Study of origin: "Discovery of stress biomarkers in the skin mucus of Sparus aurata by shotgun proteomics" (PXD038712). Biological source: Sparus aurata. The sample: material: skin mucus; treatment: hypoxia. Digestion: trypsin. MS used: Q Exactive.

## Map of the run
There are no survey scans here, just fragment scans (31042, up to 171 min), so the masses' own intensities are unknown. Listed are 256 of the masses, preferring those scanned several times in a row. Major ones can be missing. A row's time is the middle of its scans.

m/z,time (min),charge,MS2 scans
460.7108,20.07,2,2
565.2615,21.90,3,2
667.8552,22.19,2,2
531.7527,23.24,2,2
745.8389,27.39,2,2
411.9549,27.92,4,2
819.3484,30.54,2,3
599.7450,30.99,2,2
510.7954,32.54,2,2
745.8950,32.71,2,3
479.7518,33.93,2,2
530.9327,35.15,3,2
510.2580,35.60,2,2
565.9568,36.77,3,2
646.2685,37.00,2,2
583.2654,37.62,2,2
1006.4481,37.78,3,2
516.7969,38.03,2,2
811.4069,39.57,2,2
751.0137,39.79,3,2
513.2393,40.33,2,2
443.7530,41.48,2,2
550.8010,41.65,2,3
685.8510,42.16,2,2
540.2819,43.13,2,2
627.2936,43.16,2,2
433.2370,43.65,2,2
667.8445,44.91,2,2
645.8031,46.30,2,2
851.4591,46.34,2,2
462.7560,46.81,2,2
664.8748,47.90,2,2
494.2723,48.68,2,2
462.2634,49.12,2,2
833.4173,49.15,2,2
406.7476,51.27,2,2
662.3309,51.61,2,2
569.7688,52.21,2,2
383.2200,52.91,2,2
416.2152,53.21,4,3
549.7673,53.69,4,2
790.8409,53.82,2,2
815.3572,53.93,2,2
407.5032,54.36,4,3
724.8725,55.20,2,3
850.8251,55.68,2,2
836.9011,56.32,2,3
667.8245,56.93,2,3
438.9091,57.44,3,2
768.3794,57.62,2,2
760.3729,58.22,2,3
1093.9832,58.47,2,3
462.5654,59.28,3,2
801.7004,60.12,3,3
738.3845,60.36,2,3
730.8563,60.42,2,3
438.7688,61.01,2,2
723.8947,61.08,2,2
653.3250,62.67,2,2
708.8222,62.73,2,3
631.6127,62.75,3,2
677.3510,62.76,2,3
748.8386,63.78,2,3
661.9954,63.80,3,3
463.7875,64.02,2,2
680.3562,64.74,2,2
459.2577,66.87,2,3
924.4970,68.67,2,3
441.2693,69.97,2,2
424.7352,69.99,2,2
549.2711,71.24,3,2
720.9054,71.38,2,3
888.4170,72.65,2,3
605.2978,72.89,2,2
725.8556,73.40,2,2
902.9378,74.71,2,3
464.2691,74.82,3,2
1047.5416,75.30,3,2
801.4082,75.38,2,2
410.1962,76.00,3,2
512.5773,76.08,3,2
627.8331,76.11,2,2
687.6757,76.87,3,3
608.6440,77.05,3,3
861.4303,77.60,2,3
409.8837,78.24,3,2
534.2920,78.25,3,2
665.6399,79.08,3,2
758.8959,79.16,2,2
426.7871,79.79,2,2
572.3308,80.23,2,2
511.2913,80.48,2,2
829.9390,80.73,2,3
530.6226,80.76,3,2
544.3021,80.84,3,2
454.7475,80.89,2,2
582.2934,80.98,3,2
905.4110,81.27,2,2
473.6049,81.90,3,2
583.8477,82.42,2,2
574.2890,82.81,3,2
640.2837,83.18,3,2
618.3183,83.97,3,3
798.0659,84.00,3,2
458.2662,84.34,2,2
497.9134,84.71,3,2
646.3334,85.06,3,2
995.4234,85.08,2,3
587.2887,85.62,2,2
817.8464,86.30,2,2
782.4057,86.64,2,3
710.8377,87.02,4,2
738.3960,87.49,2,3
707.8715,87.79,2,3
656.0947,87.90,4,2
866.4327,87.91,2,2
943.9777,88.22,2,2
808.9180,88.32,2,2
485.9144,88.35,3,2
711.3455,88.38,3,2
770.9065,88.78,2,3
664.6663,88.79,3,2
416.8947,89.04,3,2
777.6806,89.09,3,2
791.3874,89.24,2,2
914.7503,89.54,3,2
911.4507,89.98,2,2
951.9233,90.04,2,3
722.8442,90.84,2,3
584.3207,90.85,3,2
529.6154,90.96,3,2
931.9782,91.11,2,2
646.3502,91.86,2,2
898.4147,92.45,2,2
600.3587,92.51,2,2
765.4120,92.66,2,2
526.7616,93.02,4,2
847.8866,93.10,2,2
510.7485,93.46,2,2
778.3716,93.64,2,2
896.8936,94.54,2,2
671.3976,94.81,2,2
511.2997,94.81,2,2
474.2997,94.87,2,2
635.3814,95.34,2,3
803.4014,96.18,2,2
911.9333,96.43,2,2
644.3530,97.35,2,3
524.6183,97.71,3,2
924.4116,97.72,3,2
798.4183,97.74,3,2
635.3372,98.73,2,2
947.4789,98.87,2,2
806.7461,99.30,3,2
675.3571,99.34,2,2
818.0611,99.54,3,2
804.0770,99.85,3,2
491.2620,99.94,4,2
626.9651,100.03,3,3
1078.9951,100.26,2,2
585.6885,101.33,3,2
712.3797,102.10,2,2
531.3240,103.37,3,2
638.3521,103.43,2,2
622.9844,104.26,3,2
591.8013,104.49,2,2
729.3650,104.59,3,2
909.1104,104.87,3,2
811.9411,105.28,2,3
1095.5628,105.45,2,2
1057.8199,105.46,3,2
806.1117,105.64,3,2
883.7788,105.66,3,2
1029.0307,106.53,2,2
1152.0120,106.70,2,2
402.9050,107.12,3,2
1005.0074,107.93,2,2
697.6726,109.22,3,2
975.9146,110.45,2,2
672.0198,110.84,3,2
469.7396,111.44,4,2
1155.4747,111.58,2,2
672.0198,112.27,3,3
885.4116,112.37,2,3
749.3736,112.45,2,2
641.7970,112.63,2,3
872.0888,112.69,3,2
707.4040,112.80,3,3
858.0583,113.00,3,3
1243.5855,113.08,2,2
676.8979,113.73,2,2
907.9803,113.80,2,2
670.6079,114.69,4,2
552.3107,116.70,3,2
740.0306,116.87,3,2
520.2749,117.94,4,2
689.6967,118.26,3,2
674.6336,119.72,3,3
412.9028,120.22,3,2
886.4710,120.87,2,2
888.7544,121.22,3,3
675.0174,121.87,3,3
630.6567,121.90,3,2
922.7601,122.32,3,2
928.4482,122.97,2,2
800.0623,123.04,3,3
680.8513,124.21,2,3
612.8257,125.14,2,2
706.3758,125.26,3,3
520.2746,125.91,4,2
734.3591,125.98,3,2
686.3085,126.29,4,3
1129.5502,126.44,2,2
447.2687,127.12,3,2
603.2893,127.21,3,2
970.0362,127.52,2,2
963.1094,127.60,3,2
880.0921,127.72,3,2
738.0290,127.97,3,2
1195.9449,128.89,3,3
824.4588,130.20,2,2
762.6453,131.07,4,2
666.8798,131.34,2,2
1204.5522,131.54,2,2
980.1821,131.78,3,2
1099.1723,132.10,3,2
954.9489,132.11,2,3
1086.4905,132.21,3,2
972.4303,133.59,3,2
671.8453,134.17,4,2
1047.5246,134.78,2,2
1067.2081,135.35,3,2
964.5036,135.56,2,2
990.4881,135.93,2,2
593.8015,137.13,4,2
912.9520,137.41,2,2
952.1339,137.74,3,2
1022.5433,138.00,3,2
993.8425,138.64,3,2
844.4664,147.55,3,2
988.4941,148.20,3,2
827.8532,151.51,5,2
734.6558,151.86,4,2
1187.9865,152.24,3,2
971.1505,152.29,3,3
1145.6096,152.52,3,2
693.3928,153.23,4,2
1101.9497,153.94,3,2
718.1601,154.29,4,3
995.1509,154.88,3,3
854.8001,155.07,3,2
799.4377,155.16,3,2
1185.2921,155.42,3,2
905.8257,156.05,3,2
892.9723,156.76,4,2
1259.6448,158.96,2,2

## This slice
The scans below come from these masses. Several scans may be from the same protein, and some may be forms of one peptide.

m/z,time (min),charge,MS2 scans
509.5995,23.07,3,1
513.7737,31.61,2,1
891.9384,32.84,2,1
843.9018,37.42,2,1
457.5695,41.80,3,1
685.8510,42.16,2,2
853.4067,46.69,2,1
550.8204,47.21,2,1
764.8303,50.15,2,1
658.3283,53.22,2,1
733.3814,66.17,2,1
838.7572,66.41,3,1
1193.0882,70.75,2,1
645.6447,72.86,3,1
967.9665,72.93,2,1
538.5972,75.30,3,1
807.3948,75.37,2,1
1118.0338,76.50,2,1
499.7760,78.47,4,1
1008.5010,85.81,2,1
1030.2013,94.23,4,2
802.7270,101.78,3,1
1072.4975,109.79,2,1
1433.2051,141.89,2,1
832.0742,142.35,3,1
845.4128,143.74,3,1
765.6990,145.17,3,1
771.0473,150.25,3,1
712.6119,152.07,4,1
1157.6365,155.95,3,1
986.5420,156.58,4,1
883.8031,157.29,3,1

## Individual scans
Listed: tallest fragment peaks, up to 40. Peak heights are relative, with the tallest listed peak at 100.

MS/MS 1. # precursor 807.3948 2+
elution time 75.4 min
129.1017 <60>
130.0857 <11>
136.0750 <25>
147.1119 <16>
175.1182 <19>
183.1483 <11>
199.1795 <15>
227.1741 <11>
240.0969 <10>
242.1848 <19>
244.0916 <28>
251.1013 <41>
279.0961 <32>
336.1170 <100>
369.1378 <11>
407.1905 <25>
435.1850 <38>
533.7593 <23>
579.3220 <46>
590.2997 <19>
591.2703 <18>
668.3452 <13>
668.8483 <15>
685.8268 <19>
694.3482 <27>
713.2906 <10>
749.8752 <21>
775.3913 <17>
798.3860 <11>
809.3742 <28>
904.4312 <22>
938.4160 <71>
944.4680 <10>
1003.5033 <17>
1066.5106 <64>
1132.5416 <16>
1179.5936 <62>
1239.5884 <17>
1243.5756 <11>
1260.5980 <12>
Leading candidate: DYGVLKEDDGIAYR - 99%
From: Peroxiredoxin-1 (PRDX1, A0A671UQR2)
Identified fragments: 136.0750 -> Y immonium, 175.1182 -> y1, 242.1848 -> internal LK, 251.1013 -> a2, 279.0961 -> b2, 336.1170 -> b3, 407.1905 -> a4, 435.1850 -> b4, 533.7593 -> y9 2+, 579.3220 -> y5, 590.2997 -> y10 2+, 668.3452 -> y12 2+, 668.8483 -> y12 2+ isotope, 694.3482 -> y6, 749.8752 -> y13 2+, 798.3860 -> prec-H2O 2+, 809.3742 -> y7, 938.4160 -> y8, 1066.5106 -> y9, 1179.5936 -> y10
Apparently also in the isolation window: LLQQEVEAINGSADK/2 at m/z 807.92, with 147.1119 -> y1, 227.1741 -> b2, 591.2703 -> y6, 775.3913 -> y8, 904.4312 -> y9, 1003.5033 -> y10, 1132.5416 -> y11, 1260.5980 -> y12

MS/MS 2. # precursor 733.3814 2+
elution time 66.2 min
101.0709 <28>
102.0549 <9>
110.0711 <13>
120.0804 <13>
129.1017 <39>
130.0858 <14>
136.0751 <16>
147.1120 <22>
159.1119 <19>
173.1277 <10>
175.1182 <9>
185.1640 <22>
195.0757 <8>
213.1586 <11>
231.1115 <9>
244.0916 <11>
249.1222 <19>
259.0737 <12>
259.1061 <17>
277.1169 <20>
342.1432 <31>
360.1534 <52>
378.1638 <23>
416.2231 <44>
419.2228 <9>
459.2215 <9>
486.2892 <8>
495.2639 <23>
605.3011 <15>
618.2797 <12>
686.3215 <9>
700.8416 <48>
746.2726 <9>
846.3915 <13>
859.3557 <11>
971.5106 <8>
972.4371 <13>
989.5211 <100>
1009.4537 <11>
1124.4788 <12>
Leading candidate: EFTVPGSQSTATIK - 90%
From: Fibronectin (FN1, A0A671V8G0)
Identified fragments: 101.0709 -> Q immonium, 102.0549 -> a1, 120.0804 -> F immonium, 129.1017 -> y1-H2O, 130.0858 -> y1-NH3, 147.1120 -> y1, 249.1222 -> a2, 259.1061 -> b2-H2O, 277.1169 -> b2, 360.1534 -> b3-H2O, 378.1638 -> b3, 459.2215 -> b4-H2O, 495.2639 -> y10 2+, 846.3915 -> b8, 971.5106 -> y10-H2O, 989.5211 -> y10
Apparently also in the isolation window: IVQDYLDSDPSGR/2 at m/z 732.85, with 175.1182 -> y1, 213.1586 -> b2, 416.2231 -> y4, 618.2797 -> y6, 1009.4537 -> y9, 1124.4788 -> y10

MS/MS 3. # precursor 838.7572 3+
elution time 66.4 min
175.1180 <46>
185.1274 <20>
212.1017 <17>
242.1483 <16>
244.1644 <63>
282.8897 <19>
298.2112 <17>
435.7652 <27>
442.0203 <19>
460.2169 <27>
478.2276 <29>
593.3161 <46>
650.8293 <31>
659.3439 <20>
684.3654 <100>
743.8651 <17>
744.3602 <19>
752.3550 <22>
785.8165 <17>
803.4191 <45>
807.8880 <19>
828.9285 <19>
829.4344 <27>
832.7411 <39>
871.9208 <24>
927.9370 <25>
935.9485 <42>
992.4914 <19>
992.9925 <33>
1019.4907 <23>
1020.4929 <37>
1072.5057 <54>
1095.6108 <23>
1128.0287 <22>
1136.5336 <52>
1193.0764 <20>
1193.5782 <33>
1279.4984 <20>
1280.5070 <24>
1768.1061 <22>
Leading candidate: KIQC[Carbamidomethyl]LQQQADDAEDRAQVLQR picked at isotope +1 - 99%
From: Tropomyosin 4a (TPM4, A0A671VHR7)
Identified fragments: 175.1180 -> y1, 435.7652 -> y7 2+, 593.3161 -> y10 2+, 650.8293 -> y11 2+, 743.8651 -> y13 2+, 744.3602 -> y13 2+ isotope, 807.8880 -> y14 2+, 832.7411 -> prec-NH3 3+, 871.9208 -> y15 2+, 992.4914 -> y17 2+, 992.9925 -> y17 2+ isotope, 1072.5057 -> y18 2+, 1128.0287 -> y19-NH3 2+, 1136.5336 -> y19 2+, 1193.0764 -> y20 2+, 1193.5782 -> y20 2+ isotope

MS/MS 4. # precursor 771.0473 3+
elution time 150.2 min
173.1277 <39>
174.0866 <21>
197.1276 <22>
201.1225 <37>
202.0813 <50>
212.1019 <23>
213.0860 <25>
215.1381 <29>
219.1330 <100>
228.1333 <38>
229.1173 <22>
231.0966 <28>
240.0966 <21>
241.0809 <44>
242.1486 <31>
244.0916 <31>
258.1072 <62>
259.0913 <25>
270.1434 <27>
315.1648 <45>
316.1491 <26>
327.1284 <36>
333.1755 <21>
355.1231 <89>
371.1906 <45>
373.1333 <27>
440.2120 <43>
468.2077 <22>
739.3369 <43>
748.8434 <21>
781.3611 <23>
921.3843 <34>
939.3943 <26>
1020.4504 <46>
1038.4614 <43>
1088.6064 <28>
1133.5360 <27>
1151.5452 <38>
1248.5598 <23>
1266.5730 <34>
Leading candidate: EENLGMHQVLDQTLQELNSL - 90%
From: Tropomyosin 4a (TPM4, A0A671VHR7)
Identified fragments: 174.0866 -> internal NS-CO, 197.1276 -> internal TL-H2O, 201.1225 -> y2-H2O, 202.0813 -> internal NS, 215.1381 -> internal TL, 219.1330 -> y2, 228.1333 -> internal NL, 229.1173 -> internal LD, 231.0966 -> a2, 240.0966 -> internal QE-H2O, 241.0809 -> b2-H2O, 242.1486 -> internal LQ, 244.0916 -> internal EN, 258.1072 -> internal QE, 259.0913 -> b2, 315.1648 -> y3-H2O, 316.1491 -> y3-NH3, 333.1755 -> y3, 355.1231 -> b3-H2O, 371.1906 -> internal LQE, 373.1333 -> b3, 468.2077 -> b4-H2O, 739.3369 -> b13-H2O 2+, 921.3843 -> b8-H2O, 939.3943 -> b8, 1020.4504 -> b9-H2O, 1038.4614 -> b9, 1133.5360 -> b10-H2O, 1151.5452 -> b10, 1248.5598 -> b11-H2O, 1266.5730 -> b11

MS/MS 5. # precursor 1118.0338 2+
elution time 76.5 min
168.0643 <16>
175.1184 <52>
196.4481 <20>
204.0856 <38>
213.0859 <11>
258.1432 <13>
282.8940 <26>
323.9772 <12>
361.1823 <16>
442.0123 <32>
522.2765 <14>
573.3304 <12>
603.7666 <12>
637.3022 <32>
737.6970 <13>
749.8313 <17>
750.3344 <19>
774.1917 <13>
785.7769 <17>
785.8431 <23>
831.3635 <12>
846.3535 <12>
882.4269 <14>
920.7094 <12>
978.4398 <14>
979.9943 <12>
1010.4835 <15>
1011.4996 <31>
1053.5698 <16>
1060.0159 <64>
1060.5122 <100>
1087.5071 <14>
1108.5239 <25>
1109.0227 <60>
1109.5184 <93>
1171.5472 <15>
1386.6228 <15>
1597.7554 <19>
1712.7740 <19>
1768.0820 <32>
Leading candidate: no peptide assigned

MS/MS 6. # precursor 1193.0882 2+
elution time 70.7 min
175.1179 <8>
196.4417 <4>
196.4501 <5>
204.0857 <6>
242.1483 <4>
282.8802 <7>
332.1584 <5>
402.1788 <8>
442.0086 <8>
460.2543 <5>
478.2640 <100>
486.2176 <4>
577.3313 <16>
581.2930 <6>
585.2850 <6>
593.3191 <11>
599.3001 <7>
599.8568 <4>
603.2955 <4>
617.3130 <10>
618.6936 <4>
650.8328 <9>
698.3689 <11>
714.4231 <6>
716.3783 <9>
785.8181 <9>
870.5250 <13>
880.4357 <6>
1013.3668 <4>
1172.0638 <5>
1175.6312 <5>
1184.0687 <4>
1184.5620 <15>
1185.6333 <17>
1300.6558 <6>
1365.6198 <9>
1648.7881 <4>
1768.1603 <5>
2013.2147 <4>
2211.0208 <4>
Leading candidate: IQC[Carbamidomethyl]LQQQADDAEDRAQVLQR - 90%
From: Tropomyosin 4a (TPM4, A0A671VHR7)
Identified fragments: 175.1179 -> y1, 242.1483 -> b2, 402.1788 -> b3, 593.3191 -> y10 2+, 650.8328 -> y11 2+, 714.4231 -> y6, 870.5250 -> y7, 1184.0687 -> prec-H2O 2+, 1184.5620 -> prec-NH3 2+, 1185.6333 -> y10, 1300.6558 -> y11, 2211.0208 -> b19

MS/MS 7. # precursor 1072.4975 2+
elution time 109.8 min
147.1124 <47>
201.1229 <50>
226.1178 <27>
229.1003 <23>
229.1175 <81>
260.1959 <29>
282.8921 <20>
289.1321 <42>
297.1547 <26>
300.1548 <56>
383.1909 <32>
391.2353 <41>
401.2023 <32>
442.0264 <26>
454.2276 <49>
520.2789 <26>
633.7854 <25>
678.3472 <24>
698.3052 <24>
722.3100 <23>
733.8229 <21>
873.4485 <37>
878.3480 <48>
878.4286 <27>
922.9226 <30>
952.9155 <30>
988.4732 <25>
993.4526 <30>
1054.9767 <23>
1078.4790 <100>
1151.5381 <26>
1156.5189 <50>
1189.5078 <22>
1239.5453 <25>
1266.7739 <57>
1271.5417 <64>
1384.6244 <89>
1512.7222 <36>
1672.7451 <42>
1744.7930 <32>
Leading candidate: DLATAC[Carbamidomethyl]KLDYDEAASEMLK - 99%
From: ST13 Hsp70 interacting protein (st13, A0A671VZB6)
Identified fragments: 147.1124 -> y1, 201.1229 -> a2, 229.1175 -> b2, 260.1959 -> y2, 289.1321 -> internal C[Carbamidomethyl]K, 300.1548 -> b3, 383.1909 -> b4-H2O, 391.2353 -> y3, 401.2023 -> b4, 454.2276 -> b5-H2O, 520.2789 -> y4, 633.7854 -> b11 2+, 678.3472 -> y6, 698.3052 -> b12 2+, 733.8229 -> b13 2+, 873.4485 -> b8, 878.4286 -> y8, 922.9226 -> y16 2+, 988.4732 -> b9, 993.4526 -> y9, 1151.5381 -> b10, 1156.5189 -> y10, 1271.5417 -> y11, 1384.6244 -> y12, 1512.7222 -> y13, 1672.7451 -> y14

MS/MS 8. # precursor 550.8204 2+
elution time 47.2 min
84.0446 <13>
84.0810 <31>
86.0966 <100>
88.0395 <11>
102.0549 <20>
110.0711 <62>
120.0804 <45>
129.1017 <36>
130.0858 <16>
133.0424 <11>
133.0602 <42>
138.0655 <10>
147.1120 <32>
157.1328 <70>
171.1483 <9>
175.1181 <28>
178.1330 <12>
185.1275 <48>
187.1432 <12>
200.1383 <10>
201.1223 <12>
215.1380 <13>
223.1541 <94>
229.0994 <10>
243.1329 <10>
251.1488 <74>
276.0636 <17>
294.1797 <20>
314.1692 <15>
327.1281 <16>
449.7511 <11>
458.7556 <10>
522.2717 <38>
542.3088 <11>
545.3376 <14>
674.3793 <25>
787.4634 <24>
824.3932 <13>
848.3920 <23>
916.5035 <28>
Leading candidate: ALELELERK - 99%
From: Moesin a (MSN, A0A671WQX7)
Identified fragments: 84.0446 -> E-H2O immonium, 84.0810 -> K-NH3 immonium, 86.0966 -> L/I immonium, 102.0549 -> E immonium, 129.1017 -> y1-H2O, 130.0858 -> y1-NH3, 147.1120 -> y1, 157.1328 -> a2, 185.1275 -> b2, 314.1692 -> b3, 449.7511 -> y7-H2O 2+, 458.7556 -> y7 2+, 545.3376 -> y4, 674.3793 -> y5, 787.4634 -> y6, 916.5035 -> y7

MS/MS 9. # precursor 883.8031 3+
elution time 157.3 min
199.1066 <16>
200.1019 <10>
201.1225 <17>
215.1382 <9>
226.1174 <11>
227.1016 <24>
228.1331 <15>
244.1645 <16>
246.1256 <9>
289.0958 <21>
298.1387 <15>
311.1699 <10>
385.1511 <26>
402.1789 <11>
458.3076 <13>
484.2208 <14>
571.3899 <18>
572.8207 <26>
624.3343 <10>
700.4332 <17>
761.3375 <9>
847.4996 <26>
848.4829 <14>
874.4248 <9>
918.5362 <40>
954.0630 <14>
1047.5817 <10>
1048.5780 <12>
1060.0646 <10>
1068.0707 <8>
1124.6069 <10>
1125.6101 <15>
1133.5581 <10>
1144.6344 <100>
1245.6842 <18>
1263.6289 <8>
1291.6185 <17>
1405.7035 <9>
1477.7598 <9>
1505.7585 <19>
Leading candidate: GAC[Carbamidomethyl]ILNMLRDFLTPEAFEIGIIR - 99%
From: Aminopeptidase (ERAP1, A0A671WWM2)
Identified fragments: 199.1066 -> internal TP, 215.1382 -> internal LT, 227.1016 -> internal PE, 228.1331 -> internal LN, 289.0958 -> b3, 298.1387 -> internal PEA, 402.1789 -> b4, 458.3076 -> y4, 571.3899 -> y5, 572.8207 -> y10 2+, 700.4332 -> y6, 847.4996 -> y7, 918.5362 -> y8, 1047.5817 -> y9, 1048.5780 -> y9 isotope, 1068.0707 -> y18 2+, 1124.6069 -> y19 2+, 1144.6344 -> y10, 1245.6842 -> y11, 1263.6289 -> a11, 1291.6185 -> b11, 1477.7598 -> a13, 1505.7585 -> b13

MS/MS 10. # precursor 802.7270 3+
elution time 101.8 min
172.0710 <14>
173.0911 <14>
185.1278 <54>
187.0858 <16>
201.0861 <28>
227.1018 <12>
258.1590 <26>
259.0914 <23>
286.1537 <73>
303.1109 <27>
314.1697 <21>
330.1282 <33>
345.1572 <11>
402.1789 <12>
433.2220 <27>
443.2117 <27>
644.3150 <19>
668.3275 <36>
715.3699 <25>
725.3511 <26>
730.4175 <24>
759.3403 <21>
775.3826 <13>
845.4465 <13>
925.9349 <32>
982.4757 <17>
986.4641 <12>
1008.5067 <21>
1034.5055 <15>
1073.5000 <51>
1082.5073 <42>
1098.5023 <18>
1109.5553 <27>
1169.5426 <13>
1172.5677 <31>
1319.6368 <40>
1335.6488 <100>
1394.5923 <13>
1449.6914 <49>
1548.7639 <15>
Leading candidate: IAEELGNMVNPETYDNIRAEK - 99%
From: Receptor-interacting serine/threonine-protein kinase 3-like (LOC115586810, A0A671YB67)
Identified fragments: 172.0710 -> internal GN, 173.0911 -> internal AE-CO, 185.1278 -> b2, 201.0861 -> internal AE, 227.1018 -> internal PE, 259.0914 -> internal EE, 303.1109 -> internal GNM, 314.1697 -> b3, 330.1282 -> internal AEE, 345.1572 -> internal NMV, 402.1789 -> internal GNMV, 443.2117 -> b4, 668.3275 -> y11 2+, 725.3511 -> y12 2+, 730.4175 -> y6, 845.4465 -> y7, 925.9349 -> y16 2+, 982.4757 -> y17 2+, 1008.5067 -> y8, 1109.5553 -> y9, 1335.6488 -> y11, 1449.6914 -> y12, 1548.7639 -> y13
Apparently also in the isolation window: VWFVSNIDGTHMAK/2 at m/z 802.90, with 286.1537 -> b2, 433.2220 -> b3, 644.3150 -> y6, 759.3403 -> y7, 986.4641 -> y9, 1073.5000 -> y10, 1172.5677 -> y11, 1319.6368 -> y12

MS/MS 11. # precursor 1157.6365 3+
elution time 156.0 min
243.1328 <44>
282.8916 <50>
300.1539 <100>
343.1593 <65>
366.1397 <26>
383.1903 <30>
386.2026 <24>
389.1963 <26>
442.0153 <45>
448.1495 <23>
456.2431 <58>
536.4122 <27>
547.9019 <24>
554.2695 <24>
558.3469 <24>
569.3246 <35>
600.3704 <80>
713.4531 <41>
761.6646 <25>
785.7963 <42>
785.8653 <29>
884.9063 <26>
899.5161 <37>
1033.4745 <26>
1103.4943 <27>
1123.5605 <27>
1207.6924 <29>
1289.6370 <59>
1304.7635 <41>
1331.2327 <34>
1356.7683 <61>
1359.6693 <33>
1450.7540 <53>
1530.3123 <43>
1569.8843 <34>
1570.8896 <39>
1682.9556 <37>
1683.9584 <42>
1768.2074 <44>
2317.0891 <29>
Leading candidate: IEGITEEFSNLELLSLINVGLTSVADIPKLDK - 90%
From: Acidic leucine-rich nuclear phosphoprotein 32 family member (LOC115590221, A0A671UQS4)
Identified fragments: 243.1328 -> b2, 300.1539 -> b3, 600.3704 -> y5, 713.4531 -> y6, 899.5161 -> y8, 1103.4943 -> b10-NH3, 1356.7683 -> y13, 1569.8843 -> y15, 1570.8896 -> y15 isotope, 1682.9556 -> y16, 1683.9584 -> y16 isotope

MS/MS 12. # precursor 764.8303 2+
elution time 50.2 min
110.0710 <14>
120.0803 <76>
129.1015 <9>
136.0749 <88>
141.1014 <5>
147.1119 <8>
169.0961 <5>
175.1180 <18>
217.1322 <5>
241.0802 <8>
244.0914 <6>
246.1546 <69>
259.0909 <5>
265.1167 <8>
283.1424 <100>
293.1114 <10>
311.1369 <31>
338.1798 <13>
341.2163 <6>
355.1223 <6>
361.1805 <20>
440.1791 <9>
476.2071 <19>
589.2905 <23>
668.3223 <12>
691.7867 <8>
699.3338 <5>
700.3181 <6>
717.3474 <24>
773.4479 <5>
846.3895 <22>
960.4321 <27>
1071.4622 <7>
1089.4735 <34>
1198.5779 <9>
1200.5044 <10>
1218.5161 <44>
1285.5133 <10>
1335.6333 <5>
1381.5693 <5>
Leading candidate: FYEENEQLDDAR - 99%
From: Pre-mRNA-splicing factor SYF1 (XAB2, A0A671XFX3)
Identified fragments: 120.0803 -> F immonium, 136.0749 -> Y immonium, 175.1180 -> y1, 241.0802 -> internal EE-H2O, 244.0914 -> internal EN, 246.1546 -> y2, 259.0909 -> internal EE, 265.1167 -> internal YE-CO, 283.1424 -> a2, 293.1114 -> internal YE, 311.1369 -> b2, 361.1805 -> y3, 440.1791 -> b3, 476.2071 -> y4, 589.2905 -> y5, 699.3338 -> y6-H2O, 700.3181 -> y6-NH3, 717.3474 -> y6, 846.3895 -> y7, 960.4321 -> y8, 1071.4622 -> y9-H2O, 1089.4735 -> y9, 1200.5044 -> y10-H2O, 1218.5161 -> y10, 1381.5693 -> y11

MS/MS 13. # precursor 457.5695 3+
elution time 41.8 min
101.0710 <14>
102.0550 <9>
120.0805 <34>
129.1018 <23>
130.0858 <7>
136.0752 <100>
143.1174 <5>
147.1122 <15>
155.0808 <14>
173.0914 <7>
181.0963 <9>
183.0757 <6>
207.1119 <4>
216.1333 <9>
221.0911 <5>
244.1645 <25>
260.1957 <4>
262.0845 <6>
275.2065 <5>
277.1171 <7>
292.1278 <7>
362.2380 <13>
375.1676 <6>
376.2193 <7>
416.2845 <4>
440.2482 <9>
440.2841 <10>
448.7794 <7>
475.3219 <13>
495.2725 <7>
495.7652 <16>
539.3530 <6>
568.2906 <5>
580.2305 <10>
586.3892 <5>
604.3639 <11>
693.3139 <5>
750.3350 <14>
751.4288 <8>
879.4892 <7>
Leading candidate: EAYQGAFEISKK - 99%
From: Tyrosine 3-monooxygenase/tryptophan 5-monooxygenase activation protein, beta polypeptide like (LOC115567184, A0A671V5M6)
Identified fragments: 101.0710 -> Q immonium, 102.0550 -> a1, 120.0805 -> F immonium, 129.1018 -> y1-H2O, 130.0858 -> y1-NH3, 136.0752 -> Y immonium, 147.1122 -> y1, 173.0914 -> a2, 183.0757 -> b2-H2O, 216.1333 -> internal SK, 275.2065 -> y2, 277.1171 -> internal FE, 292.1278 -> internal YQ, 362.2380 -> y3, 376.2193 -> y6 2+, 440.2482 -> y8 2+, 475.3219 -> y4, 495.2725 -> y9-H2O 2+, 495.7652 -> y9-NH3 2+, 604.3639 -> y5, 751.4288 -> y6, 879.4892 -> y8

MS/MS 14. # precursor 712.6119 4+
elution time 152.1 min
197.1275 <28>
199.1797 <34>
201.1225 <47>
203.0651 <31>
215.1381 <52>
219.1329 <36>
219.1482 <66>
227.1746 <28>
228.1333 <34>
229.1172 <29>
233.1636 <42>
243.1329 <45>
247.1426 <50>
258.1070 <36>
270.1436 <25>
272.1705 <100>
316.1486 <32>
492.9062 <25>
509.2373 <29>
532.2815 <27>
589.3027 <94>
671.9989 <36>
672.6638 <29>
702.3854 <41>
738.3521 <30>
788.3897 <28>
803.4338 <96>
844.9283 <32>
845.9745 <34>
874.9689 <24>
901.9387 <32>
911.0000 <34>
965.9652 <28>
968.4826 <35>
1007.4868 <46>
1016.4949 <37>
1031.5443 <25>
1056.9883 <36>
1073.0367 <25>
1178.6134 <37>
Leading candidate: LSHAKEENLGMHQVLDQTLQELNSL - 90%
From: Tropomyosin 4a (TPM4, A0A671VHR7)
Identified fragments: 201.1225 -> b2, 219.1329 -> y2, 316.1486 -> y3-NH3, 738.3521 -> b13 2+, 901.9387 -> b16 2+, 965.9652 -> b17 2+, 1007.4868 -> b18-H2O 2+, 1016.4949 -> b18 2+, 1073.0367 -> b19 2+

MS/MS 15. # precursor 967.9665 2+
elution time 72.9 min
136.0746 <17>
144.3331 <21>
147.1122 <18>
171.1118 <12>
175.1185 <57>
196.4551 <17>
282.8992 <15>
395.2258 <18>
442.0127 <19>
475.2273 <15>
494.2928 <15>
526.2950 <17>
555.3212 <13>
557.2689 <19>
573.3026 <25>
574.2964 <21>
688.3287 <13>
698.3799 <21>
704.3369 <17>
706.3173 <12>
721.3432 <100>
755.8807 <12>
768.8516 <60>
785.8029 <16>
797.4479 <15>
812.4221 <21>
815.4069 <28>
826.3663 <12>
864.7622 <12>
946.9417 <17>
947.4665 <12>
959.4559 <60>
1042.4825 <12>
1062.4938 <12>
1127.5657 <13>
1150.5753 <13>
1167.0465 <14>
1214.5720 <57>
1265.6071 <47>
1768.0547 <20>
Leading candidate: GLIDRQEWTDSGSVSER - 90%
From: Aminopeptidase (ERAP1, A0A671WWM2)
Identified fragments: 171.1118 -> b2, 175.1185 -> y1, 555.3212 -> b5, 721.3432 -> y7, 768.8516 -> y13 2+, 812.4221 -> b7, 826.3663 -> y14 2+, 1214.5720 -> b10

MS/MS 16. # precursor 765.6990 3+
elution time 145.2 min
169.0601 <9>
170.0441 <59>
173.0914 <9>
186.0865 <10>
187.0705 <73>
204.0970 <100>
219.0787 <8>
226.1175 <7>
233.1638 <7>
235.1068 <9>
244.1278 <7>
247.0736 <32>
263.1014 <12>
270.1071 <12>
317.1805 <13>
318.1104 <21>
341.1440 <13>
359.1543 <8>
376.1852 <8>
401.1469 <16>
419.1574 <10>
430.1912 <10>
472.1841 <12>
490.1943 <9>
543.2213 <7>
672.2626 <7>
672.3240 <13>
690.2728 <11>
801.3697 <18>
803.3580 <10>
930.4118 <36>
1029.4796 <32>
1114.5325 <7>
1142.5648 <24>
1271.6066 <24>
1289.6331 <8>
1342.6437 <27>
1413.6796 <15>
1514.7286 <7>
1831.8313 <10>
Leading candidate: MDATAAELVEERDTALDFLGQ - 90%
From: Malate dehydrogenase (MDH1, A0A671TE49)
Identified fragments: 173.0914 -> internal AT, 186.0865 -> y2-H2O, 187.0705 -> y2-NH3, 204.0970 -> y2, 219.0787 -> a2, 226.1175 -> internal ATA-H2O, 235.1068 -> internal DF-CO, 244.1278 -> internal ATA, 247.0736 -> b2, 263.1014 -> internal DF, 317.1805 -> y3, 318.1104 -> b3, 359.1543 -> internal DATA, 376.1852 -> internal LDF, 401.1469 -> b4-H2O, 419.1574 -> b4, 472.1841 -> b5-H2O, 490.1943 -> b5, 543.2213 -> b6-H2O, 672.2626 -> b7-H2O, 690.2728 -> b7, 803.3580 -> b8, 1831.8313 -> b17

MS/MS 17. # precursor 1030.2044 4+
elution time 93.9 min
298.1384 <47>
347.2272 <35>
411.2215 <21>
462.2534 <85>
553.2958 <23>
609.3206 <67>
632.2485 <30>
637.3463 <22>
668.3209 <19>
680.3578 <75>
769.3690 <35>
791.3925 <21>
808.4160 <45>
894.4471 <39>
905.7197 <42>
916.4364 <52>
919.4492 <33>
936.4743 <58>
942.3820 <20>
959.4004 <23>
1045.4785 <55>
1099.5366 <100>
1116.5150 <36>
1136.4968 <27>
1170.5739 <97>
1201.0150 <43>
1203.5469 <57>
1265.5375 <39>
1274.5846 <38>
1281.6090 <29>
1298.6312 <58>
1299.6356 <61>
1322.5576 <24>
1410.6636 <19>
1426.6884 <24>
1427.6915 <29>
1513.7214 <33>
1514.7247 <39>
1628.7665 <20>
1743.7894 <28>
Leading candidate: VMVAHVQEPLNAENEHDENDEENAEASAEFTDAATYK - 90%
From: Moesin a (MSN, A0A671WQX7)
Identified fragments: 411.2215 -> y3, 553.2958 -> y5, 637.3463 -> b6, 668.3209 -> y6, 769.3690 -> y7, 894.4471 -> b8, 905.7197 -> b24 3+, 916.4364 -> y8, 1045.4785 -> y9, 1116.5150 -> y10, 1136.4968 -> b20 2+, 1201.0150 -> b21 2+, 1203.5469 -> y11, 1265.5375 -> b22 2+, 1274.5846 -> y12, 1322.5576 -> b23 2+, 1514.7247 -> b14-H2O

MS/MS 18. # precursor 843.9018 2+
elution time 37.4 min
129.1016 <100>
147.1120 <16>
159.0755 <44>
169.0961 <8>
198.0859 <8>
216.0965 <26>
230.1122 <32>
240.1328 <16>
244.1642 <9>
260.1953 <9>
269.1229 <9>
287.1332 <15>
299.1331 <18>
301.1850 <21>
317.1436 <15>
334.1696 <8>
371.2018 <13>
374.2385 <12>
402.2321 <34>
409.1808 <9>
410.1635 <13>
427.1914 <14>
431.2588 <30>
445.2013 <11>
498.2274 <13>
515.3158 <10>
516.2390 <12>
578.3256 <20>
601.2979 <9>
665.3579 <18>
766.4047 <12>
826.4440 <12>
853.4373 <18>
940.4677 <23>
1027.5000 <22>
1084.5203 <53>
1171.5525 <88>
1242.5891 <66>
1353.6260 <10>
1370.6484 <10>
Leading candidate: unidentified

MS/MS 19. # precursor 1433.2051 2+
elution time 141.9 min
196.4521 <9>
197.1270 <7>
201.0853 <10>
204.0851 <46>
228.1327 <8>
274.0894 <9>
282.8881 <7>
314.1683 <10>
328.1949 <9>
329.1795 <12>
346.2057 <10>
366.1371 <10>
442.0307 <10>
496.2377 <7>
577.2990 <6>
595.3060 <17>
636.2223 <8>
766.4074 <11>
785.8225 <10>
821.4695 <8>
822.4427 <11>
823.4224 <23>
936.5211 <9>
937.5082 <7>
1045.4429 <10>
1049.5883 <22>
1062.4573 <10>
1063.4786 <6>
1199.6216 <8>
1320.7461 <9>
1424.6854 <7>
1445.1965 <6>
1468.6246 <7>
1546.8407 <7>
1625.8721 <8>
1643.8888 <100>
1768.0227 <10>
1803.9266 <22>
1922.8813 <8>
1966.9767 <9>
Leading candidate: EAILNDENYC[Carbamidomethyl]PPETAVLLGSYAVQAK - 90%
From: a variant or close relative of Moesin a (MSN, A0A671WQX7)
Identified fragments: 201.0853 -> b2, 228.1327 -> internal LN, 314.1683 -> b3, 328.1949 -> y3-H2O, 329.1795 -> y3-NH3, 346.2057 -> y3, 496.2377 -> internal PPETA, 595.3060 -> internal PPETAV, 766.4074 -> y7, 822.4427 -> y16 2+, 823.4224 -> y8, 936.5211 -> y9, 1045.4429 -> b9-NH3, 1049.5883 -> y10, 1062.4573 -> b9, 1320.7461 -> y13, 1424.6854 -> prec-NH3 2+, 1546.8407 -> y15, 1625.8721 -> y16-H2O, 1643.8888 -> y16, 1803.9266 -> y17, 1966.9767 -> y18

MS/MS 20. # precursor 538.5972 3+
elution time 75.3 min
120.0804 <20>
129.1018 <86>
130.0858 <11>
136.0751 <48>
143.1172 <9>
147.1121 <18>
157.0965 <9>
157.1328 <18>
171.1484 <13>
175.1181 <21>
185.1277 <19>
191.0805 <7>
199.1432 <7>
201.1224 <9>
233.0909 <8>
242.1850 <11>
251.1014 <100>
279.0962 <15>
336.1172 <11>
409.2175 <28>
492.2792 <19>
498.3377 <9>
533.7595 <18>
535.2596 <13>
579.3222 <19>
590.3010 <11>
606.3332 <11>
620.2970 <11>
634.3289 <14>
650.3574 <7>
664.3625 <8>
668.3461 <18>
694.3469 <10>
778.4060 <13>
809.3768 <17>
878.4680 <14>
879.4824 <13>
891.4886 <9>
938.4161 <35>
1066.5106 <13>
The same neutral mass as scan 1, in a different charge state and at about the same time. The peaks in common include scan 1's y5, y6, y7, y8, y9, y9 2+, y10 2+ and y12 2+.
Leading candidate: DYGVLKEDDGIAYR - 99%
From: Peroxiredoxin-1 (PRDX1, A0A671UQR2)
Identified fragments: 129.1018 -> internal GV-CO, 136.0751 -> Y immonium, 157.0965 -> internal GV, 157.1328 -> internal IA-CO, 175.1181 -> y1, 185.1277 -> internal IA, 242.1850 -> internal LK, 251.1014 -> a2, 279.0962 -> b2, 336.1172 -> b3, 409.2175 -> y3, 533.7595 -> y9 2+, 579.3222 -> y5, 590.3010 -> y10 2+, 668.3461 -> y12 2+, 694.3469 -> y6, 809.3768 -> y7, 938.4161 -> y8, 1066.5106 -> y9

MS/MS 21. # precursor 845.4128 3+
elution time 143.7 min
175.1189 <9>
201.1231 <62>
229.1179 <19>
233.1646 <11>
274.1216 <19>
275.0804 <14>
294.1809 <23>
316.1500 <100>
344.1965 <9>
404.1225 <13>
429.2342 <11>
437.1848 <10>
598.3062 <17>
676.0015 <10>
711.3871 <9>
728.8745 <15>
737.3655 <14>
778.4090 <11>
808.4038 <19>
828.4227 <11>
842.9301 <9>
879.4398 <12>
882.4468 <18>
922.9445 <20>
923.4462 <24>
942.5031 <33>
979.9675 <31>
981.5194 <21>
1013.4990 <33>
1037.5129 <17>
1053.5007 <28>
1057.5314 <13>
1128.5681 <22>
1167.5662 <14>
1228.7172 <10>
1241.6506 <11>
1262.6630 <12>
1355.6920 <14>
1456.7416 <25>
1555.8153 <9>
Leading candidate: SLDLFNC[Carbamidomethyl]EVTNLADYRESIFK - 99%
From: Acidic leucine-rich nuclear phosphoprotein 32 family member (LOC115590221, A0A671UQS4)
Identified fragments: 201.1231 -> b2, 229.1179 -> internal LD, 275.0804 -> internal NC[Carbamidomethyl], 294.1809 -> y2, 316.1500 -> b3, 404.1225 -> internal NC[Carbamidomethyl]E, 429.2342 -> b4, 728.8745 -> y12 2+, 778.4090 -> y13 2+, 842.9301 -> y14 2+, 922.9445 -> y15 2+, 923.4462 -> y15 2+ isotope, 942.5031 -> y7, 979.9675 -> y16 2+, 1053.5007 -> y17 2+, 1057.5314 -> y8, 1128.5681 -> y9, 1167.5662 -> y19 2+, 1241.6506 -> y10, 1355.6920 -> y11, 1456.7416 -> y12, 1555.8153 -> y13

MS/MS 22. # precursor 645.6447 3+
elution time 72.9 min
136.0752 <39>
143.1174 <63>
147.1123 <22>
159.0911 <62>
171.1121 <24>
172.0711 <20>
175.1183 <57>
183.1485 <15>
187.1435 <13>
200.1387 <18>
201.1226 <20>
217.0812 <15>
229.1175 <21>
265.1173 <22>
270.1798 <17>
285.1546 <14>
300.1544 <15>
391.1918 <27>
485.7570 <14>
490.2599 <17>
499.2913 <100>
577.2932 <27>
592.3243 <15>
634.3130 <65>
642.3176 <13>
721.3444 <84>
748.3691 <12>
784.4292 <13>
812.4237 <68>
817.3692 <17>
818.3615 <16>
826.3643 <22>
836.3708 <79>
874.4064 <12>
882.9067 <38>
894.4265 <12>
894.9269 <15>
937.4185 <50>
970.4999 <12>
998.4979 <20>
The same neutral mass as scan 15, in a different charge state and at about the same time. The peaks in common include that scan's b2, b7, y1, y7 and y14 2+.
Leading candidate: GLIDRQEWTDSGSVSER - 99%
From: Aminopeptidase (ERAP1, A0A671WWM2)
Identified fragments: 143.1174 -> a2, 159.0911 -> W immonium, 171.1121 -> b2, 175.1183 -> y1, 201.1226 -> internal ID-CO, 217.0812 -> internal TD, 229.1175 -> internal ID, 391.1918 -> y3, 490.2599 -> y4, 577.2932 -> y5, 634.3130 -> y6, 721.3444 -> y7, 784.4292 -> a7, 812.4237 -> b7, 818.3615 -> y8-H2O, 826.3643 -> y14 2+, 836.3708 -> y8, 882.9067 -> y15 2+, 937.4185 -> y9, 970.4999 -> a8, 998.4979 -> b8

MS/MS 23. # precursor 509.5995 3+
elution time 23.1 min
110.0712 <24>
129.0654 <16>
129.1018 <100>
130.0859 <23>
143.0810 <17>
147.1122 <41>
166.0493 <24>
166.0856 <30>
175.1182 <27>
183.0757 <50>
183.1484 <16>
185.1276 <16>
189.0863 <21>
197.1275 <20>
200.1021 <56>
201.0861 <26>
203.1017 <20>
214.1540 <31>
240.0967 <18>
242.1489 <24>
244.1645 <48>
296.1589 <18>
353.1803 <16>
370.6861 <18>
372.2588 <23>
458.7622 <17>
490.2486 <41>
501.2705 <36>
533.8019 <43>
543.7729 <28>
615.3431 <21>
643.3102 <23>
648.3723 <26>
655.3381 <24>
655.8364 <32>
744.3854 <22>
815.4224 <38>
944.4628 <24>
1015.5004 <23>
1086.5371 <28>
Leading candidate: AQQLAAEAEQDKPK - 99%
From: Pre-mRNA-splicing factor SYF1 (XAB2, A0A671XFX3)
Identified fragments: 129.1018 -> y1-H2O, 130.0859 -> y1-NH3, 143.0810 -> internal AA, 147.1122 -> y1, 183.0757 -> b2-NH3, 185.1276 -> internal LA, 200.1021 -> b2, 201.0861 -> internal AE, 214.1540 -> internal QL-CO, 242.1489 -> internal QL, 244.1645 -> y2, 372.2588 -> y3, 543.7729 -> y10 2+, 615.3431 -> y5, 655.3381 -> y12-H2O 2+, 655.8364 -> y12-NH3 2+, 744.3854 -> y6, 815.4224 -> y7, 944.4628 -> y8, 1015.5004 -> y9, 1086.5371 -> y10

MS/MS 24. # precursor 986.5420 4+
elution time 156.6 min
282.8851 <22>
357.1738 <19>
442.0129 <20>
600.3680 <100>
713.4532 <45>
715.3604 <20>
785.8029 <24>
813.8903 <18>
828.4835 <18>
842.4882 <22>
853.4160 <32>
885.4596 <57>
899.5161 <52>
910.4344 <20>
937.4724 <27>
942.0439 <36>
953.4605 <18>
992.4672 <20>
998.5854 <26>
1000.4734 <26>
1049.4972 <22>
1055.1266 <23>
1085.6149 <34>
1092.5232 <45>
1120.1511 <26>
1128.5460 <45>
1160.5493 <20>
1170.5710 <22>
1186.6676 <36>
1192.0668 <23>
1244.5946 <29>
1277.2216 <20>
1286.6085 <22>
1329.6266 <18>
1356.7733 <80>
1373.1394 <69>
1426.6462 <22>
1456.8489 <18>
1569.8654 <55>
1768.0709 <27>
Compared with scan 11, the neutral mass is about 472.25 Da heavier. Shared peaks include that scan's y5, y6, y8, y13 and y15.
Leading candidate: TGEGKIEGITEEFSNLELLSLINVGLTSVADIPKLDK - 90%
From: Acidic leucine-rich nuclear phosphoprotein 32 family member (LOC115590221, A0A671UQS4)
Identified fragments: 357.1738 -> internal NLE, 600.3680 -> y5, 713.4532 -> y6, 715.3604 -> b7, 828.4835 -> y7, 853.4160 -> b16 2+, 885.4596 -> b9, 899.5161 -> y8, 942.0439 -> y18 2+, 998.5854 -> y9, 1055.1266 -> y20 2+, 1085.6149 -> y10, 1186.6676 -> y11, 1244.5946 -> b12, 1356.7733 -> y13, 1569.8654 -> y15

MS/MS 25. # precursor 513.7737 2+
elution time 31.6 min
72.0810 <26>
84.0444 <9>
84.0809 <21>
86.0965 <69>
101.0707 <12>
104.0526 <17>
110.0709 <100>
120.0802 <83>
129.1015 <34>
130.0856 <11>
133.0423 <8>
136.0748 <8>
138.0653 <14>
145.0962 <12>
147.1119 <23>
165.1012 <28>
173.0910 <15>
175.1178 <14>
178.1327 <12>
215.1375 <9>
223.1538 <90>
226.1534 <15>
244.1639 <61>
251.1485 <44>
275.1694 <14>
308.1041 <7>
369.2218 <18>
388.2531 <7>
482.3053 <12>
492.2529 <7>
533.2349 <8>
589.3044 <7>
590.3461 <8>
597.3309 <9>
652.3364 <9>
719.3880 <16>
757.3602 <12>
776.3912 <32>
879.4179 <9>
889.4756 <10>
Leading candidate: HISISNMPK - 99%
From: Aminopeptidase (ERAP1, A0A671WWM2)
Identified fragments: 84.0809 -> K-NH3 immonium, 86.0965 -> L/I immonium, 104.0526 -> M immonium, 110.0709 -> H immonium, 129.1015 -> y1-H2O, 130.0856 -> y1-NH3, 147.1119 -> y1, 223.1538 -> a2, 226.1534 -> y2-H2O, 244.1639 -> y2, 251.1485 -> b2, 652.3364 -> b6, 776.3912 -> y7, 889.4756 -> y8

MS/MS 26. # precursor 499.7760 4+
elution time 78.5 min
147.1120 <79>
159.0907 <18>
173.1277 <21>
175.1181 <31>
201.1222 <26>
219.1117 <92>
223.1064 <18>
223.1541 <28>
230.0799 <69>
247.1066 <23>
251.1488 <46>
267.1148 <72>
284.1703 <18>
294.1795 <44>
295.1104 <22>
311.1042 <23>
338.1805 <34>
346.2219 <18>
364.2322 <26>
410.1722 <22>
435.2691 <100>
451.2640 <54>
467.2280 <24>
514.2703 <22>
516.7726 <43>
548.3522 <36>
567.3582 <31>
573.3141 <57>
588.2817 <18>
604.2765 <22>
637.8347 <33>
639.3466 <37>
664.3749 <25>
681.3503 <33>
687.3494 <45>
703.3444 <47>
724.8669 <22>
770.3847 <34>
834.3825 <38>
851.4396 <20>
Leading candidate: HLLALSSELANARDETKK - 99%
From: Moesin a (MSN, A0A671WQX7)
Identified fragments: 147.1120 -> y1, 223.1541 -> a2, 251.1488 -> b2, 346.2219 -> b3-H2O, 364.2322 -> b3, 435.2691 -> b4, 516.7726 -> y9 2+, 548.3522 -> b5, 573.3141 -> y10 2+, 637.8347 -> y11 2+, 681.3503 -> y12 2+, 724.8669 -> y13 2+

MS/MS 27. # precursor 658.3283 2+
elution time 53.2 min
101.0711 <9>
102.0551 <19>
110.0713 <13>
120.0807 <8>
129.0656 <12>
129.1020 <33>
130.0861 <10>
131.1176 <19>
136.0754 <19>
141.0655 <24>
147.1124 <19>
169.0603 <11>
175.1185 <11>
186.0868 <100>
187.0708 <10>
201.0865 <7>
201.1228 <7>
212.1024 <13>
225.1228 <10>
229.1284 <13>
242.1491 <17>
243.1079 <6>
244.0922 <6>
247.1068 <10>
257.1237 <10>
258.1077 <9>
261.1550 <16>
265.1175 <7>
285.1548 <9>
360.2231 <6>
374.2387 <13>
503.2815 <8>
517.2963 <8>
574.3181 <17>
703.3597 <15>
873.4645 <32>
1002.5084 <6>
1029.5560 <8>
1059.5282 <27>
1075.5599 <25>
Leading candidate: GGAAGEGLEAELNK - 99%
From: 17-beta-hydroxysteroid dehydrogenase 14 (HSD17B14, A0A671X6V8)
Identified fragments: 101.0711 -> internal GA-CO, 102.0551 -> E immonium, 129.0656 -> internal GA, 129.1020 -> y1-H2O, 130.0861 -> y1-NH3, 147.1124 -> y1, 169.0603 -> internal GE-H2O, 186.0868 -> b3, 187.0708 -> internal GE, 201.0865 -> internal EA, 229.1284 -> a4, 244.0922 -> internal GEG, 257.1237 -> b4, 258.1077 -> internal AGE, 261.1550 -> y2, 374.2387 -> y3, 503.2815 -> y4, 574.3181 -> y5, 703.3597 -> y6, 873.4645 -> y8, 1002.5084 -> y9, 1059.5282 -> y10

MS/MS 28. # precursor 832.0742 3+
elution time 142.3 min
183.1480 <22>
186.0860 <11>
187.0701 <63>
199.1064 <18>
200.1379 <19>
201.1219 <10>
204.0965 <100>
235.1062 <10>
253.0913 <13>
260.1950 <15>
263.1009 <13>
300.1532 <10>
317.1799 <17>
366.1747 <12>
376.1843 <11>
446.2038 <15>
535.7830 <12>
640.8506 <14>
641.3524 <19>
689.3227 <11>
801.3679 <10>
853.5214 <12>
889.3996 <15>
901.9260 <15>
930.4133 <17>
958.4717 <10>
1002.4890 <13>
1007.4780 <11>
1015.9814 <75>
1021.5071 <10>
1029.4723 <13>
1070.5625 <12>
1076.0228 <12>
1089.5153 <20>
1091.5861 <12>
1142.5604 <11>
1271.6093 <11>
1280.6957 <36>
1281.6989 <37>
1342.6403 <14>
Relative to scan 16, this peptide measures about 199.13 Da heavier. Shared peaks include that scan's y2 and y3. Shifted by that mass: that scan's b2 to 446.2038 (b4 here), b5 to 689.3227 (b7 here), b7 to 889.3996 (b9 here), b8 to 1002.4890 (b10 here).
Leading candidate: AKMDATAAELVEERDTALDFLGQ - 90%
From: Malate dehydrogenase (MDH1, A0A671TE49)
Identified fragments: 186.0860 -> y2-H2O, 187.0701 -> y2-NH3, 200.1379 -> b2, 204.0965 -> y2, 235.1062 -> internal DF-CO, 263.1009 -> internal DF, 300.1532 -> y3-NH3, 317.1799 -> y3, 376.1843 -> internal LDF, 446.2038 -> b4, 689.3227 -> b7, 889.3996 -> b9, 901.9260 -> b17 2+, 958.4717 -> b18 2+, 1002.4890 -> b10, 1015.9814 -> b19 2+, 1089.5153 -> b20 2+

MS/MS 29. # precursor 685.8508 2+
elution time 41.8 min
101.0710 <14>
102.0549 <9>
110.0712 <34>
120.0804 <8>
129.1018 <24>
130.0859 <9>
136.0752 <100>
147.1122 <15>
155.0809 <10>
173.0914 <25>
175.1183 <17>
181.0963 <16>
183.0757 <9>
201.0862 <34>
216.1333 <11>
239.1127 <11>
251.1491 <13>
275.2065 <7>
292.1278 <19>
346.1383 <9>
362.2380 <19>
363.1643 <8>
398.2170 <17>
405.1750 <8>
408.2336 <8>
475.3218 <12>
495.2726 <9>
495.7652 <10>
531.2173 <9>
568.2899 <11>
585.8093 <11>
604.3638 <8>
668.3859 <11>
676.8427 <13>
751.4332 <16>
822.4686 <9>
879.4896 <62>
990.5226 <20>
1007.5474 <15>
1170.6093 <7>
The same neutral mass as scan 13, in a different charge state and at about the same time. Shared peaks include scan 13's y1, y2, y3, y4, y5, y6 and y8.
Leading candidate: EAYQGAFEISKK - 99%
From: Tyrosine 3-monooxygenase/tryptophan 5-monooxygenase activation protein, beta polypeptide like (LOC115567184, A0A671V5M6)
Identified fragments: 101.0710 -> Q immonium, 102.0549 -> a1, 120.0804 -> F immonium, 129.1018 -> y1-H2O, 130.0859 -> y1-NH3, 136.0752 -> Y immonium, 147.1122 -> y1, 173.0914 -> a2, 183.0757 -> b2-H2O, 201.0862 -> b2, 216.1333 -> internal SK, 275.2065 -> y2, 292.1278 -> internal YQ, 346.1383 -> b3-H2O, 362.2380 -> y3, 363.1643 -> internal AYQ, 405.1750 -> internal GAFE, 475.3218 -> y4, 495.2726 -> y9-H2O 2+, 495.7652 -> y9-NH3 2+, 531.2173 -> b5-H2O, 585.8093 -> y10 2+, 604.3638 -> y5, 676.8427 -> prec-H2O 2+, 751.4332 -> y6, 822.4686 -> y7, 879.4896 -> y8, 990.5226 -> y9-NH3, 1007.5474 -> y9, 1170.6093 -> y10

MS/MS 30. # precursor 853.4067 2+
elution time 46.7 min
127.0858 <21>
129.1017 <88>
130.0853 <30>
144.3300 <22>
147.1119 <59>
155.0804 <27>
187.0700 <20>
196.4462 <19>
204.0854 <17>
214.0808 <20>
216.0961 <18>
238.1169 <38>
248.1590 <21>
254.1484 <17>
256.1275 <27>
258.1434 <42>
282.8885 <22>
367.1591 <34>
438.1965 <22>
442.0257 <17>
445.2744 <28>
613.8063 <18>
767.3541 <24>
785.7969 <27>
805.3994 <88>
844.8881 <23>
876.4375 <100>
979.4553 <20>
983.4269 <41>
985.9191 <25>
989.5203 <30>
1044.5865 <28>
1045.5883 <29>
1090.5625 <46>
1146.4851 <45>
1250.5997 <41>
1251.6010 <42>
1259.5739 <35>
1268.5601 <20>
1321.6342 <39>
Leading candidate: GPTEAC[Carbamidomethyl]TIAGSSEGQLK - 99%
From: Zinc finger protein 280D (znf280d, A0A671YKM1)
Identified fragments: 127.0858 -> a2, 129.1017 -> y1-H2O, 130.0853 -> y1-NH3, 147.1119 -> y1, 155.0804 -> b2, 187.0700 -> internal EG, 216.0961 -> internal AGS, 238.1169 -> b3-H2O, 256.1275 -> b3, 367.1591 -> b4-H2O, 438.1965 -> b5-H2O, 445.2744 -> y4, 767.3541 -> y15-H2O 2+, 805.3994 -> y8, 844.8881 -> prec-NH3 2+, 876.4375 -> y9, 989.5203 -> y10, 1090.5625 -> y11, 1250.5997 -> y12, 1251.6010 -> y12 isotope, 1321.6342 -> y13

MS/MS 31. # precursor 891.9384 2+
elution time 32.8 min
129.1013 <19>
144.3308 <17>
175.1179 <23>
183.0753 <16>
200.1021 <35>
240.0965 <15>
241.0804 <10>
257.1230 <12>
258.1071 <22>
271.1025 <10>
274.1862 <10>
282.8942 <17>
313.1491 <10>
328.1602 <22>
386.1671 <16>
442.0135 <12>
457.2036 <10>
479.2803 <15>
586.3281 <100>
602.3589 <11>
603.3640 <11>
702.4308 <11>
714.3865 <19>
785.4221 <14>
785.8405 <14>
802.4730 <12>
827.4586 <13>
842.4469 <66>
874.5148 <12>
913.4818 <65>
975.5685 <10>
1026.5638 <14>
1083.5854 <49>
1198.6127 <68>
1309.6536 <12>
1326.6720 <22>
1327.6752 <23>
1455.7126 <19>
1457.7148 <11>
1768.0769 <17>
Leading candidate: not identified

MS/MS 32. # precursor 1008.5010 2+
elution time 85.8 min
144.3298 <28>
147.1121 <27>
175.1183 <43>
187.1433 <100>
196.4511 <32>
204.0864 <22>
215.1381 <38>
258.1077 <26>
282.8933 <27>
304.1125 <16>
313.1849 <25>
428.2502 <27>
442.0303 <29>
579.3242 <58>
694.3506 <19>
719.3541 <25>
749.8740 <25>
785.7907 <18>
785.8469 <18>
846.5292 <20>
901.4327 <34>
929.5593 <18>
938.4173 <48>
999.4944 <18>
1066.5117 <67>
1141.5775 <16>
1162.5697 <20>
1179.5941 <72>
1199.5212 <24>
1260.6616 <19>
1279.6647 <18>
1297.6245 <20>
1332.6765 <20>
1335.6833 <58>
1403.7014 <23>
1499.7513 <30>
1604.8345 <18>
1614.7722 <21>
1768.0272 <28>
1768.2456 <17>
Relative to scan 1, this peptide measures about 402.21 Da heavier. Recurring here: that scan's y1, y5, y6, y8, y9, y10 and y13 2+.
Leading candidate: TISTDYGVLKEDDGIAYR - 99%
From: Peroxiredoxin-1 (PRDX1, A0A671UQR2)
Identified fragments: 175.1183 -> y1, 187.1433 -> a2, 215.1381 -> b2, 304.1125 -> internal STD, 579.3242 -> y5, 694.3506 -> y6, 749.8740 -> y13 2+, 901.4327 -> y16 2+, 938.4173 -> y8, 999.4944 -> prec-H2O 2+, 1066.5117 -> y9, 1162.5697 -> y10-NH3, 1179.5941 -> y10, 1260.6616 -> y11-H2O, 1335.6833 -> y12

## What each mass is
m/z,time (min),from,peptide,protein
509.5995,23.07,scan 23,AQQLAAEAEQDKPK,XAB2
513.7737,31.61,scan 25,HISISNMPK,ERAP1
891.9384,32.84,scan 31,not assigned,-
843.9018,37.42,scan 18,not assigned,-
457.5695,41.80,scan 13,EAYQGAFEISKK,"Tyrosine 3-monooxygenase/tryptophan 5-monooxygenase activation protein, beta polypeptide like (A0A671V5M6)"
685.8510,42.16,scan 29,EAYQGAFEISKK,"Tyrosine 3-monooxygenase/tryptophan 5-monooxygenase activation protein, beta polypeptide like (A0A671V5M6)"
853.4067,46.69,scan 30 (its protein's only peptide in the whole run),GPTEAC[Carbamidomethyl]TIAGSSEGQLK,znf280d (rests on one peptide)
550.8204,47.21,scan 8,ALELELERK,MSN
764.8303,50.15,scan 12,FYEENEQLDDAR,XAB2
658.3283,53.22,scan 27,GGAAGEGLEAELNK,HSD17B14
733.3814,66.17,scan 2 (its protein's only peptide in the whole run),EFTVPGSQSTATIK,FN1 (rests on one peptide)
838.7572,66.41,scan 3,KIQC[Carbamidomethyl]LQQQADDAEDRAQVLQR picked at isotope +1,TPM4
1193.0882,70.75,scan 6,IQC[Carbamidomethyl]LQQQADDAEDRAQVLQR,TPM4
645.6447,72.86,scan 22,GLIDRQEWTDSGSVSER,ERAP1
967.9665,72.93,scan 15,GLIDRQEWTDSGSVSER,ERAP1
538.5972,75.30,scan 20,DYGVLKEDDGIAYR,PRDX1
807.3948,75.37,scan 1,DYGVLKEDDGIAYR,PRDX1
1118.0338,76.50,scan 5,not assigned,-
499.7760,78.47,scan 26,HLLALSSELANARDETKK,MSN
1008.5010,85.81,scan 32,TISTDYGVLKEDDGIAYR,PRDX1
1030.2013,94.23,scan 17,VMVAHVQEPLNAENEHDENDEENAEASAEFTDAATYK,MSN
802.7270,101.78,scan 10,IAEELGNMVNPETYDNIRAEK,Receptor-interacting serine/threonine-protein kinase 3-like (A0A671YB67)
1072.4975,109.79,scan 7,DLATAC[Carbamidomethyl]KLDYDEAASEMLK,st13
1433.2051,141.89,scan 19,EAILNDENYC[Carbamidomethyl]PPETAVLLGSYAVQAK,a variant or close relative of MSN
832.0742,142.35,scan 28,AKMDATAAELVEERDTALDFLGQ,MDH1
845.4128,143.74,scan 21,SLDLFNC[Carbamidomethyl]EVTNLADYRESIFK,Acidic leucine-rich nuclear phosphoprotein 32 family member (A0A671UQS4)
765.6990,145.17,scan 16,MDATAAELVEERDTALDFLGQ,MDH1
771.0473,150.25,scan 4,EENLGMHQVLDQTLQELNSL,TPM4
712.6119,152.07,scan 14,LSHAKEENLGMHQVLDQTLQELNSL,TPM4
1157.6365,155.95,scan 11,IEGITEEFSNLELLSLINVGLTSVADIPKLDK,Acidic leucine-rich nuclear phosphoprotein 32 family member (A0A671UQS4)
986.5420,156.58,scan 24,TGEGKIEGITEEFSNLELLSLINVGLTSVADIPKLDK,Acidic leucine-rich nuclear phosphoprotein 32 family member (A0A671UQS4)
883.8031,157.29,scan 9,GAC[Carbamidomethyl]ILNMLRDFLTPEAFEIGIIR,ERAP1

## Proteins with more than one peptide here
- Scans 1, 20 and 32: 2 peptides of Peroxiredoxin-1 (PRDX1, A0A671UQR2). These scans cover residues 111-128 of its 198 residues.
- Scans 3, 4, 6 and 14: 4 peptides of Tropomyosin 4a (TPM4, A0A671VHR7). These scans cover residues 14-34 and 225-249 of its 249 residues.
- Scans 8, 17, 19 and 26: 4 peptides of Moesin a (MSN, A0A671WQX7) or of its close relatives.
- Scans 9, 15, 22 and 25: 3 peptides of Aminopeptidase (ERAP1, A0A671WWM2). These scans cover residues 202-210, 430-452 and 703-719 of its 940 residues.
- Scans 11, 21 and 24: 3 peptides of Acidic leucine-rich nuclear phosphoprotein 32 family member (LOC115590221, A0A671UQS4). These scans cover residues 29-65 and 117-137 of its 254 residues.
- Scans 12 and 23: 2 peptides of Pre-mRNA-splicing factor SYF1 (XAB2, A0A671XFX3). These scans cover residues 426-437 and 792-805 of its 855 residues.
- Scans 16 and 28: 2 peptides of Malate dehydrogenase (MDH1, A0A671TE49). These scans cover residues 329-351 of its 351 residues.